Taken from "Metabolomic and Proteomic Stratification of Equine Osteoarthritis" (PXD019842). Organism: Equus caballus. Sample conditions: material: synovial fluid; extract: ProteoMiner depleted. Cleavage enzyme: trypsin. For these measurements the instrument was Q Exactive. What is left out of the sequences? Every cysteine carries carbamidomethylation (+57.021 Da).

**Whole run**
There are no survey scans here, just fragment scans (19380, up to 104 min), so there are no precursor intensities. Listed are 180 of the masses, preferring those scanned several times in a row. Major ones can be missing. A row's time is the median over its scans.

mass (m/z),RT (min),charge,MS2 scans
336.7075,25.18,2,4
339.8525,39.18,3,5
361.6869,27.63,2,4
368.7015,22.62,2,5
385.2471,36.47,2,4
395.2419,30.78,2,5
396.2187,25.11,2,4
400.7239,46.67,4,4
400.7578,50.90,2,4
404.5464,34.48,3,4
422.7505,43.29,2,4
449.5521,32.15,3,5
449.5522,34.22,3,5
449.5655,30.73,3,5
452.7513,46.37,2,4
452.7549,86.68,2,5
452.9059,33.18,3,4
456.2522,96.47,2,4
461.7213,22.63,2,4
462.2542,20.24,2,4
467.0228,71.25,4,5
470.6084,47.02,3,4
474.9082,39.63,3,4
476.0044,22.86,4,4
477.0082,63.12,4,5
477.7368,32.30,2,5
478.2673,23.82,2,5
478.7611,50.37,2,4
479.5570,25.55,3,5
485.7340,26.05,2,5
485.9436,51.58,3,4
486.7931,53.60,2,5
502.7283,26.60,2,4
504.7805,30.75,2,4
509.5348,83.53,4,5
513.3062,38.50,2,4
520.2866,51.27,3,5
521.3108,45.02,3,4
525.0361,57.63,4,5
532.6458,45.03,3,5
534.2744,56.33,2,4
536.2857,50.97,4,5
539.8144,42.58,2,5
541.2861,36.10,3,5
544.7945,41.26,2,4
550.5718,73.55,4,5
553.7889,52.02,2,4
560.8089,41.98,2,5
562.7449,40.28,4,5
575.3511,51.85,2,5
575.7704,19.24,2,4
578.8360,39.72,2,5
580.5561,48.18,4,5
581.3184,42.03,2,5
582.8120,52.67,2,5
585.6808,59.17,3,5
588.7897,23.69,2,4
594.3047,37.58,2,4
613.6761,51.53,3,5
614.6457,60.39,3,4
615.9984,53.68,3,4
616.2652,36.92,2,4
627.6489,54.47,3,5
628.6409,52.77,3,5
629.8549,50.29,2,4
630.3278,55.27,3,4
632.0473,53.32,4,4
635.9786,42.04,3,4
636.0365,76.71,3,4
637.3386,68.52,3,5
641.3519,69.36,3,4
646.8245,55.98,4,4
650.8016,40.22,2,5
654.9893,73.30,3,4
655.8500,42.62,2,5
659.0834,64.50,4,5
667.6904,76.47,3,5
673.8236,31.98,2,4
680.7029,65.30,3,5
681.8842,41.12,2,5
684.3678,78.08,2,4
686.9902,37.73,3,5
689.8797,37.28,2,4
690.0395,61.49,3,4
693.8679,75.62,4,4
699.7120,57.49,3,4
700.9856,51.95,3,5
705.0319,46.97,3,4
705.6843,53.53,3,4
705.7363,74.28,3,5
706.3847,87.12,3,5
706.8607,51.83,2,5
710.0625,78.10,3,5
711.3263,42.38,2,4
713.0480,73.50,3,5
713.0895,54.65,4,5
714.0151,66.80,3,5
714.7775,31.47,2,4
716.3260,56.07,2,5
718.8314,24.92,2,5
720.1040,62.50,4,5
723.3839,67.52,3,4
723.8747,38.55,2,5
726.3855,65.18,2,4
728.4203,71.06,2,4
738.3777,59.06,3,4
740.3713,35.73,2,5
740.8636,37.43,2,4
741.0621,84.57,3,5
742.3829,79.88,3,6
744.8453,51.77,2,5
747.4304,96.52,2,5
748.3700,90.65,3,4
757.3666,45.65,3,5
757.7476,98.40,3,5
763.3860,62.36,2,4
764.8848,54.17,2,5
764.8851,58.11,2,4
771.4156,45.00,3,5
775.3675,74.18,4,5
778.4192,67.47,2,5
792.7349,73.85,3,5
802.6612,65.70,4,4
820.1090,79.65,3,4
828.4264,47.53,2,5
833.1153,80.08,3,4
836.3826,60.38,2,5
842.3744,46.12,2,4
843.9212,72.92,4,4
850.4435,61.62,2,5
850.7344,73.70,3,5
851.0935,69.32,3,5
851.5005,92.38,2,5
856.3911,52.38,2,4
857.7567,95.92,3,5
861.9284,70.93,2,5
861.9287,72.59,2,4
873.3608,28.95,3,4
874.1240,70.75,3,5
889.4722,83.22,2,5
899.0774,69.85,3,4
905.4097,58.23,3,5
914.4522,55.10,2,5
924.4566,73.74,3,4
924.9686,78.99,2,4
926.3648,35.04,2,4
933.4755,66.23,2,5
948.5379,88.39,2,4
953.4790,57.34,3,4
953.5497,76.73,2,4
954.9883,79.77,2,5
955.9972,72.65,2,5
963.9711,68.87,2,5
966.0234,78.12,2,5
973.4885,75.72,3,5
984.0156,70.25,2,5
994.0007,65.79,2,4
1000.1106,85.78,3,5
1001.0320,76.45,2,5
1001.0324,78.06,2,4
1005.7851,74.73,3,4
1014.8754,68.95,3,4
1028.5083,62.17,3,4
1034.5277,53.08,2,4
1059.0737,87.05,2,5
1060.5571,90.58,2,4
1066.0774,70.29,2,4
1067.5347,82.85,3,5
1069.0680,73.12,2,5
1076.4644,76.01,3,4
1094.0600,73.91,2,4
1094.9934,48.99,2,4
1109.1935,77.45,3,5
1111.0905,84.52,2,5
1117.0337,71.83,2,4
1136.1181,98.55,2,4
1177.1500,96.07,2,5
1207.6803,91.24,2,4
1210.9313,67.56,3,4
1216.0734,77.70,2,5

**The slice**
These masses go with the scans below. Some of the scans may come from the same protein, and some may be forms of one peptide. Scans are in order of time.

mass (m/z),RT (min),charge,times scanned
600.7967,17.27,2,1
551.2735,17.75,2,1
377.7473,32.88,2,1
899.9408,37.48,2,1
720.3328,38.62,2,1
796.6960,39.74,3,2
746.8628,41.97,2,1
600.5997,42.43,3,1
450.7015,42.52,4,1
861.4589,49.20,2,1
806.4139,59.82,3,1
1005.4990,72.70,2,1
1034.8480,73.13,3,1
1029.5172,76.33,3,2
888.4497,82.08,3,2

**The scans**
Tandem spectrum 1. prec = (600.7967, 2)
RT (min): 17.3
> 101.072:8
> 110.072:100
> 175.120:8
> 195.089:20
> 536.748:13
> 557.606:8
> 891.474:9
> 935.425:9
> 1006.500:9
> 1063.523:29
Identified fragments: 891.474 (y(7)), 1006.500 (y(8) +D), 1063.523 (y(9) +G), 195.089 (b(2) +HG), 110.072 (H immonium)
Interpretation: HGDTVRVECK (90%)
Protein: Coagulation factor XIII B chain (F13B, A0A9L0S2P1)

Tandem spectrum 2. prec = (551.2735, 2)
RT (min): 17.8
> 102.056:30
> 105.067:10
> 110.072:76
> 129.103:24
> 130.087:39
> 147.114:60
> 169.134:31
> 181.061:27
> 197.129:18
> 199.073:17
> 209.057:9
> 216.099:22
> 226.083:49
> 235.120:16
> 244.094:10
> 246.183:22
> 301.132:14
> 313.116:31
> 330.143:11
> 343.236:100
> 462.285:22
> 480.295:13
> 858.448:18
Identified fragments: 147.114 (y(1) +K), 246.183 (y(2) +V), 343.236 (y(3) +P), 480.295 (y(4) +H), 858.448 (y(7) +SQY), 244.094 (b(2) +EN), 129.103 (y(1)-18), 130.087 (y(1)-17), 462.285 (y(4)-18), 226.083 (b(2)-18), 313.116 (b(3)-18), 102.056 (a(1)), 216.099 (a(2)), 169.134 (int(PV-28)), 197.129 (int(PV)), 235.120 (int(HP)), 301.132 (int(YH)), 330.143 (int(NSQ)), 110.072 (H immonium)
Interpretation: ENSQYHPVK (99%)
Protein: Complement C5 (C5, A0A9L0RMF3)

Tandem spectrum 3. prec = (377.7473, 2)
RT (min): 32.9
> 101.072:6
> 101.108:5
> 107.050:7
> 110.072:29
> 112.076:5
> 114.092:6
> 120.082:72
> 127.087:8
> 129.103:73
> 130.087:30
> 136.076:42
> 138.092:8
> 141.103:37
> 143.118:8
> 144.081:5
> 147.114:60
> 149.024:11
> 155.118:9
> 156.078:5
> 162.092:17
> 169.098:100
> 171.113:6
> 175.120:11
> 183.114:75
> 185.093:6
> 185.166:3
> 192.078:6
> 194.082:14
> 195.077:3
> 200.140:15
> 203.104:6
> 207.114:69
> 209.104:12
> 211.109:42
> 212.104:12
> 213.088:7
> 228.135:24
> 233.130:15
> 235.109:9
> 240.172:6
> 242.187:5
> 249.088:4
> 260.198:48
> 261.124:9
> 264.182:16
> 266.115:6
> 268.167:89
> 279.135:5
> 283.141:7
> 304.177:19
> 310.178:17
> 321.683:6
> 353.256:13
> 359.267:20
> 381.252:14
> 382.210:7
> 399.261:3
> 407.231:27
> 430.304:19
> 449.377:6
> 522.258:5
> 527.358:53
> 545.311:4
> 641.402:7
Identified fragments: 147.114 (y(1) +K), 260.198 (y(2) +L), 359.267 (y(3) +V), 430.304 (y(4) +A), 527.358 (y(5) +P), 264.182 (y(5)^2), 641.402 (y(6) +N), 228.135 (b(2) +LN), 129.103 (y(1)-18), 130.087 (y(1)-17), 242.187 (y(2)-18), 211.109 (b(2)-17), 200.140 (a(2)), 268.167 (int(PAV)), 283.141 (int(NPA)), 381.252 (int(PAVL)), 382.210 (int(NPAV)), 101.108 (K immonium)
Interpretation: LNPAVLK (99%)
Protein: Thrombospondin-4 (THBS4, F7E0P3)

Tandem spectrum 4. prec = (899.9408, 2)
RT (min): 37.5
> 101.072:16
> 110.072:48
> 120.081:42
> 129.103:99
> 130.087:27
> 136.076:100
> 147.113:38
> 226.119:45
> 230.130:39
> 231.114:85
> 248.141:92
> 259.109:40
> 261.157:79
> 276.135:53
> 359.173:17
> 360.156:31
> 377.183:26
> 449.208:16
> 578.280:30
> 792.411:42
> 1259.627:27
Identified fragments: 147.113 (y(1) +K), 261.157 (y(2) +N), 578.280 (y(5) +STE), 792.411 (y(7) +TL), 1259.627 (y(12)), 276.135 (b(2) +QF), 377.183 (b(3) +T), 129.103 (y(1)-18), 130.087 (y(1)-17), 259.109 (b(2)-17), 359.173 (b(3)-18), 360.156 (b(3)-17), 101.072 (a(1)), 248.141 (a(2)), 110.072 (H immonium), 120.081 (F immonium), 136.076 (Y immonium)
Interpretation: QFTYSSGHVTLSTENK (90%)
Protein: Complement C5 (C5, A0A9L0RMF3)

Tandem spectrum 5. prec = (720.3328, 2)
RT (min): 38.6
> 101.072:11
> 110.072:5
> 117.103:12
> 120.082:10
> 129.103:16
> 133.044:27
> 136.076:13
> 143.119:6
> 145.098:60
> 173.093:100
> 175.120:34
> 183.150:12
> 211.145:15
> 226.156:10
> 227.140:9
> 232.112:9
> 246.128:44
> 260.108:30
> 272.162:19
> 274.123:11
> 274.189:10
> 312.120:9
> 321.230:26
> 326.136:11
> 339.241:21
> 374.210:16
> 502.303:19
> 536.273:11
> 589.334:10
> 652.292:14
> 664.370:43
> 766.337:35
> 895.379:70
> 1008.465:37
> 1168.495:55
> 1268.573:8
Identified fragments: 175.120 (y(1) +R), 274.189 (y(2) +V), 652.292 (y(5) +SCM), 766.337 (y(6) +N), 895.379 (y(7) +E), 1008.465 (y(8) +I), 1168.495 (y(9) +C), 173.093 (b(2) +TA), 272.162 (b(3) +V), 145.098 (a(2)), 232.112 (int(VC-28)), 246.128 (int(CI-28)), 260.108 (int(VC)), 274.123 (int(CI)), 133.044 (C(cam) immonium)
Interpretation: TAVCIENSCMVR (99%)
Protein: Periostin (POSTN, F6Y0G5)

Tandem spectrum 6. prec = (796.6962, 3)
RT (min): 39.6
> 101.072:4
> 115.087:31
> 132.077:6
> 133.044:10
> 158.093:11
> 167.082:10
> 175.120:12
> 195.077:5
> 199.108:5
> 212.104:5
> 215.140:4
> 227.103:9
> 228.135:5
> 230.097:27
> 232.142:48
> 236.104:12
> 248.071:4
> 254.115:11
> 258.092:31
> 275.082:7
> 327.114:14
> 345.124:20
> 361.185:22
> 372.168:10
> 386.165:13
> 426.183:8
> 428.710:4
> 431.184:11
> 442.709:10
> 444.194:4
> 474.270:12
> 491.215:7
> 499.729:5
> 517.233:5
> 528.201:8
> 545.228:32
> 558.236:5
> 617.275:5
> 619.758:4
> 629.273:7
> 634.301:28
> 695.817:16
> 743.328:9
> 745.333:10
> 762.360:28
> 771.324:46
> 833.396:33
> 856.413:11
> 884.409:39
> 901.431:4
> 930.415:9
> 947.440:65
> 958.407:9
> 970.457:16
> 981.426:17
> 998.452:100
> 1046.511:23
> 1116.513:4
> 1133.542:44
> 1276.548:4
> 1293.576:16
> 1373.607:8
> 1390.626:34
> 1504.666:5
Identified fragments: 175.120 (y(1) +R), 232.142 (y(2) +G), 361.185 (y(3) +E), 474.270 (y(4) +I), 634.301 (y(5) +C), 762.360 (y(6) +Q), 833.396 (y(7) +A), 947.440 (y(8) +N), 1046.511 (y(9) +V), 1133.542 (y(10) +S), 1293.576 (y(11) +C), 1390.626 (y(12) +P), 695.817 (y(12)^2), 1504.666 (y(13) +N), 275.082 (b(2) +NC), 431.184 (b(3) +R), 545.228 (b(4) +N), 771.324 (b(6) +PE), 386.165 (b(6)^2), 884.409 (b(7) +L), 442.709 (b(7)^2), 998.452 (b(8) +N), 499.729 (b(8)^2), 158.093 (y(1)-17), 617.275 (y(5)-17), 745.333 (y(6)-17), 930.415 (y(8)-17), 1116.513 (y(10)-17), 1276.548 (y(11)-17), 1373.607 (y(12)-17), 528.201 (b(4)-17), 981.426 (b(8)-17), 491.215 (b(8)-17^2), 619.758 (b(10)-17^2), 517.233 (a(4)), 743.328 (a(6)), 856.413 (a(7)), 970.457 (a(8)), 199.108 (int(PE-28)), 212.104 (int(NP)), 227.103 (int(PE)), 228.135 (int(LN)), 230.097 (int(PC-28)), 248.071 (int(CS)), 258.092 (int(PC)), 327.114 (int(PCS-18)), 345.124 (int(PCS)), 444.194 (int(PCSV)), 558.236 (int(PCSVN)), 629.273 (int(PCSVNA)), 101.072 (Q immonium), 133.044 (C(cam) immonium)
Interpretation: NCRNPELNPCSVNAQCIEGR (99%)
Protein: Thrombospondin-4 (THBS4, F7E0P3)

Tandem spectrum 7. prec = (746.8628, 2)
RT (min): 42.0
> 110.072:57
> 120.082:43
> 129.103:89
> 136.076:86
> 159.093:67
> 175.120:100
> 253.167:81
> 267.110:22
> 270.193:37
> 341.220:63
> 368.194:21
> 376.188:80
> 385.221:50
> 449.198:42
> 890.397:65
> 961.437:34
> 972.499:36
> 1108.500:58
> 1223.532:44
Identified fragments: 175.120 (y(1) +R), 890.397 (y(7)), 961.437 (y(8) +A), 1108.500 (y(9) +F), 1223.532 (y(10) +D), 270.193 (b(2) +LR), 385.221 (b(3) +D), 972.499 (b(9)), 253.167 (b(2)-17), 368.194 (b(3)-17), 120.082 (F immonium), 159.093 (W immonium)
Interpretation: LRDFAGSPQCWR (99%)
Protein: Cytokine like 1 (CYTL1, F6WCB7)

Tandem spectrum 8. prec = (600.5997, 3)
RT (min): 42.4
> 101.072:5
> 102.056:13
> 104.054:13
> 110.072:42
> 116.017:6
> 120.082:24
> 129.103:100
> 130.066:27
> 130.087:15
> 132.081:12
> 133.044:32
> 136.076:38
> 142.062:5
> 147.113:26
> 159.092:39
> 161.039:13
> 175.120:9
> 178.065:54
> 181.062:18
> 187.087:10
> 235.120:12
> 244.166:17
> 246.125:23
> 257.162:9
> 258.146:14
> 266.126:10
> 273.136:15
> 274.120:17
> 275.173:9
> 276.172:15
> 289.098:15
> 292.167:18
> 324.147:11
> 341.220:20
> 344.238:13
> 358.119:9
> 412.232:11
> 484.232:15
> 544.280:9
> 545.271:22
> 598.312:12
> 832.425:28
Identified fragments: 147.113 (y(1) +K), 275.173 (y(2) +Q), 412.232 (y(3) +H), 598.312 (y(4) +W), 832.425 (y(6) +PH), 289.098 (b(2) +CQ), 129.103 (y(1)-18), 130.087 (y(1)-17), 257.162 (y(2)-18), 258.146 (y(2)-17), 358.119 (b(3)-18), 133.044 (a(1)), 101.072 (Q immonium), 104.054 (M immonium), 110.072 (H immonium), 159.092 (W immonium)
Interpretation: CQSWSSMTPHWHQK (90%)
Protein: Plasminogen (PLG, A0A9L0SQ87)

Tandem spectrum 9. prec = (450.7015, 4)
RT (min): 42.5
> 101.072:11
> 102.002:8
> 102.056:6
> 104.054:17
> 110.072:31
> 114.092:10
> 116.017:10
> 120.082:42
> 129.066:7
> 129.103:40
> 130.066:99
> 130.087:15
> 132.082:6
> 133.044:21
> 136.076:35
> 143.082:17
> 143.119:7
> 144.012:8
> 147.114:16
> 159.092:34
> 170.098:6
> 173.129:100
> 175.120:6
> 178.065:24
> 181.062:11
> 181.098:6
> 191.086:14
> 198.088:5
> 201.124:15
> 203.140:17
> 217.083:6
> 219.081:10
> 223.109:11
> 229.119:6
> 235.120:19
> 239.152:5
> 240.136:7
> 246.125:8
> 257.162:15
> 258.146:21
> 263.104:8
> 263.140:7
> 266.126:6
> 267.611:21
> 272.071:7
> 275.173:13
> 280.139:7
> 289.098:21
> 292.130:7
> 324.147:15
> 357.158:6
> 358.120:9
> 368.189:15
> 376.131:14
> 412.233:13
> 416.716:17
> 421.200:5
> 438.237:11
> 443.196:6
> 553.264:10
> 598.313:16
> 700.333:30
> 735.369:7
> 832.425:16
The same neutral mass as scan 8, at another charge and at about the same time. Recurring here: scan 8's b(2), y(1), y(2), y(3), y(4) and y(6).
Identified fragments: 147.114 (y(1) +K), 275.173 (y(2) +Q), 412.233 (y(3) +H), 598.313 (y(4) +W), 735.369 (y(5) +H), 368.189 (y(5)^2), 832.425 (y(6) +P), 416.716 (y(6)^2), 289.098 (b(2) +CQ), 376.131 (b(3) +S), 129.103 (y(1)-18), 130.087 (y(1)-17), 257.162 (y(2)-18), 258.146 (y(2)-17), 272.071 (b(2)-17), 358.120 (b(3)-18), 133.044 (a(1)), 421.200 (int(PHW)), 101.072 (Q immonium), 104.054 (M immonium), 110.072 (H immonium), 159.092 (W immonium)
Interpretation: CQSWSSMTPHWHQK (99%)
Protein: Plasminogen (PLG, A0A9L0SQ87)

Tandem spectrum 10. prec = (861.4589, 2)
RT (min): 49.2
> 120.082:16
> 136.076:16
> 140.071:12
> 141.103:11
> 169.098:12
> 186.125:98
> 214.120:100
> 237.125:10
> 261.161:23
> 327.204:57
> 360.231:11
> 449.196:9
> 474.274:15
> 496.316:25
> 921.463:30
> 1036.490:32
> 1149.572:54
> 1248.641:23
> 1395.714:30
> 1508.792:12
Identified fragments: 921.463 (y(9)), 1036.490 (y(10) +D), 1149.572 (y(11) +I), 1248.641 (y(12) +V), 1395.714 (y(13) +F), 1508.792 (y(14) +I), 214.120 (b(2) +NV), 327.204 (b(3) +I), 474.274 (b(4) +F), 186.125 (a(2)), 261.161 (int(IF)), 360.231 (int(VIF)), 120.082 (F immonium)
Interpretation: NVIFVIDQSGSMAGRK (90%)
Protein: Inter-alpha-trypsin inhibitor heavy chain 4 (ITIH4, A0A3Q2H3F6)

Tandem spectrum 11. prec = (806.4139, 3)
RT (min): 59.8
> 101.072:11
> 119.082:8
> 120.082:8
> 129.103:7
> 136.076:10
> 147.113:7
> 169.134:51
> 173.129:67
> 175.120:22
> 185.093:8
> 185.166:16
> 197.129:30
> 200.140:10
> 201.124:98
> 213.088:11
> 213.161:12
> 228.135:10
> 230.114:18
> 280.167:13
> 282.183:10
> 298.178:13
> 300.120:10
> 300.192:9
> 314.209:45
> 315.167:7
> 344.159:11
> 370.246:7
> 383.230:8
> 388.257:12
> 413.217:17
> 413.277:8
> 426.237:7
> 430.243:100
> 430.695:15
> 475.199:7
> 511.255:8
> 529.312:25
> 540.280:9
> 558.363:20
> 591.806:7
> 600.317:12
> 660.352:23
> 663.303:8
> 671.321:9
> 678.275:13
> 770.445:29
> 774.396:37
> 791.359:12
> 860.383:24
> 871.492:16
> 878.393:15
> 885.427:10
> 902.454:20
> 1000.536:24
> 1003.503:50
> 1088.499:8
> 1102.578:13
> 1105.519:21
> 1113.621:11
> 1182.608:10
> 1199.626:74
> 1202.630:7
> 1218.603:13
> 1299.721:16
Identified fragments: 175.120 (y(1) +R), 430.243 (y(4) +PSA), 529.312 (y(5) +V), 660.352 (y(6) +M), 774.396 (y(7) +N), 902.454 (y(8) +Q), 1003.503 (y(9) +T), 1102.578 (y(10) +V), 1199.626 (y(11) +P), 600.317 (y(11)^2), 663.303 (b(6)), 791.359 (b(7) +Q), 878.393 (b(8) +S), 1105.519 (b(10) +IN), 1218.603 (b(11) +I), 413.217 (y(4)-17), 885.427 (y(8)-17), 1182.608 (y(11)-17), 591.806 (y(11)-17^2), 860.383 (b(8)-18), 1088.499 (b(10)-17), 298.178 (a(3)), 169.134 (int(PV-28)), 185.093 (int(PS)), 197.129 (int(PV)), 200.140 (int(IN-28)), 213.088 (int(PD)), 228.135 (int(IN)), 230.114 (int(TQ)), 300.120 (int(PDS)), 315.167 (int(SIN)), 344.159 (int(TQN)), 426.237 (int(PVTQ)), 475.199 (int(TQNM)), 540.280 (int(PVTQN)), 671.321 (int(PVTQNM)), 678.275 (int(PDSSYQ)), 101.072 (Q immonium), 136.076 (Y immonium)
Interpretation: LPDSSYQSINIPVTQNMVPSAR (99%)
Protein: Complement C5 (C5, A0A9L0RMF3)
Looks chimeric with: TVIVSIETPDGIQIK (2+, m/z 806.97): 147.113 (y(1)), 201.124 (b(2)), 314.209 (b(3)), 388.257 (y(3)), 413.277 (b(4)), 558.363 (y(5)), 770.445 (y(7)), 871.492 (y(8)), 1000.536 (y(9)), 1113.621 (y(10)), 1299.721 (y(12))

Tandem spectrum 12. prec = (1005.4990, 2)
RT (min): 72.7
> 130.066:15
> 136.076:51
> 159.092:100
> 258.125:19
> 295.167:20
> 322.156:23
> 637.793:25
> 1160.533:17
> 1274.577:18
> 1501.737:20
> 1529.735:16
Identified fragments: 295.167 (y(2) +YL), 1160.533 (b(10)), 1274.577 (b(11) +N), 637.793 (b(11)^2), 1529.735 (b(14) +IAA), 1501.737 (a(14)), 258.125 (int(AW)), 136.076 (Y immonium), 159.092 (W immonium)
Interpretation: TDINSFRNPDNIAAWYL (90%)
Protein: Coagulation factor V (F5, F7DZ01)

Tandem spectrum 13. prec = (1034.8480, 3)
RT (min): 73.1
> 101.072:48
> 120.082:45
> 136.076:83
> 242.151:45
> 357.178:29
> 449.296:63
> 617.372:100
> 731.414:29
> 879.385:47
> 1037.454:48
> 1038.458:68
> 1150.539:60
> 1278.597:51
Identified fragments: 617.372 (y(5)), 731.414 (y(6) +N), 879.385 (b(7)), 1037.454 (b(9) +SA), 1150.539 (b(10) +L), 1278.597 (b(11) +Q), 242.151 (int(LQ)), 357.178 (int(LQD)), 101.072 (Q immonium), 120.082 (F immonium), 136.076 (Y immonium)
Interpretation: RIYEDSDSALQLQDFYQEVANPLLM[Oxidation]K (60%)
Protein: Inter-alpha-trypsin inhibitor heavy chain 4 (ITIH4, A0A3Q2H3F6), if the peptide is right

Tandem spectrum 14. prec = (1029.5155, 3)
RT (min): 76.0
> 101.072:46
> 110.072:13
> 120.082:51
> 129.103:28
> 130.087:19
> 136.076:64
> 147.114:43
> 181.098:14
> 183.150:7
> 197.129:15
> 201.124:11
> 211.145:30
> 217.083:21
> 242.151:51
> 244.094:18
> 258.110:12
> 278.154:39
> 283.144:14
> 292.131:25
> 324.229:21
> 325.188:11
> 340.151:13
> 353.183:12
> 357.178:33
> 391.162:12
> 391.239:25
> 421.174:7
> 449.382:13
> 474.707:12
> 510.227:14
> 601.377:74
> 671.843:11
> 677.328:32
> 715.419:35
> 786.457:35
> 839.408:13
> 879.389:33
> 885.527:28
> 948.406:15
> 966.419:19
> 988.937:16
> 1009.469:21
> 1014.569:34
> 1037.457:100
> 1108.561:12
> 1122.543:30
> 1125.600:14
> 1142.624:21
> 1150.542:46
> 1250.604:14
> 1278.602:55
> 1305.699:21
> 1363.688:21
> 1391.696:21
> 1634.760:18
Identified fragments: 147.114 (y(1) +K), 278.154 (y(2) +M), 391.239 (y(3) +L), 601.377 (y(5) +PL), 715.419 (y(6) +N), 786.457 (y(7) +A), 885.527 (y(8) +V), 1014.569 (y(9) +E), 1142.624 (y(10) +Q), 1305.699 (y(11) +Y), 677.328 (b(5)), 879.389 (b(7) +SD), 966.419 (b(8) +S), 1037.457 (b(9) +A), 1150.542 (b(10) +L), 1278.602 (b(11) +Q), 1391.696 (b(12) +L), 1634.760 (b(14) +QD), 129.103 (y(1)-18), 130.087 (y(1)-17), 1125.600 (y(10)-17), 948.406 (b(8)-18), 474.707 (b(8)-18^2), 510.227 (b(9)-18^2), 1009.469 (a(9)), 1122.543 (a(10)), 1250.604 (a(11)), 1363.688 (a(12)), 183.150 (int(PL-28)), 211.145 (int(PL)), 242.151 (int(LQ)), 244.094 (int(QD)), 258.110 (int(QE)), 283.144 (int(ANP)), 292.131 (int(YQ)), 324.229 (int(PLL)), 325.188 (int(NPL)), 357.178 (int(LQD)), 391.162 (int(QDF)), 421.174 (int(YQE)), 101.072 (Q immonium), 120.082 (F immonium), 136.076 (Y immonium)
Interpretation: RIYEDSDSALQLQDFYQEVANPLLMK (99%)
Protein: Inter-alpha-trypsin inhibitor heavy chain 4 (ITIH4, A0A3Q2H3F6)

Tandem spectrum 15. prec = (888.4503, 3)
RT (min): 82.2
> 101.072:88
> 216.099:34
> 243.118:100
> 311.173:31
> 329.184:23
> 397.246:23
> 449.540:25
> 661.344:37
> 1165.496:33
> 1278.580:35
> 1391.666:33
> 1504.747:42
Identified fragments: 661.344 (y(5)), 1165.496 (y(9)), 1278.580 (y(10) +I), 1391.666 (y(11) +L), 1504.747 (y(12) +L), 329.184 (b(3) +ISQ), 311.173 (b(3)-18), 216.099 (int(SQ)), 101.072 (Q immonium)
Interpretation: ISQLTMMGPTVLLIEMEDWRGDK (90%)
Protein: Fibrinogen beta chain (FGB, F6PH38)

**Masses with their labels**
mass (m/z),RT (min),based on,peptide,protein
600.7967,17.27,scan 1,HGDTVRVECK,F13B
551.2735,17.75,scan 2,ENSQYHPVK,Complement C5 (A0A9L0RMF3)
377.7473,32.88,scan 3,LNPAVLK,THBS4
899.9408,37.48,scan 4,QFTYSSGHVTLSTENK,Complement C5 (A0A9L0RMF3)
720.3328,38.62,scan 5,TAVCIENSCMVR,POSTN
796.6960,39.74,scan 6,NCRNPELNPCSVNAQCIEGR,THBS4
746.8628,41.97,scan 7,LRDFAGSPQCWR,CYTL1
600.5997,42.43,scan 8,CQSWSSMTPHWHQK,PLG
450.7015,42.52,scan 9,CQSWSSMTPHWHQK,PLG
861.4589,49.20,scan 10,NVIFVIDQSGSMAGRK,ITIH4
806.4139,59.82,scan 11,LPDSSYQSINIPVTQNMVPSAR,Complement C5 (A0A9L0RMF3)
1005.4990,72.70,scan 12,TDINSFRNPDNIAAWYL,Coagulation factor V (F7DZ01)
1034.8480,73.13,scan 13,RIYEDSDSALQLQDFYQEVANPLLM[Oxidation]K (uncertain),"ITIH4, if the peptide is right"
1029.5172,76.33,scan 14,RIYEDSDSALQLQDFYQEVANPLLMK,ITIH4
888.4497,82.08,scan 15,ISQLTMMGPTVLLIEMEDWRGDK,FGB

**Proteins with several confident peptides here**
- Scans 2, 4 and 11: 3 peptides of Complement C5 (C5, A0A9L0RMF3). These scans cover residues 63-78, 518-539 and 1120-1128 of its 1679 residues.
- Scans 3 and 6: 2 peptides of Thrombospondin-4 (THBS4, F7E0P3). These scans cover residues 41-47 and 423-442 of its 961 residues.
- Scans 10 and 14: 2 peptides of Inter-alpha-trypsin inhibitor heavy chain 4 (ITIH4, A0A3Q2H3F6). These scans cover residues 350-365 and 515-540 of its 984 residues. Scan 13 may belong here too.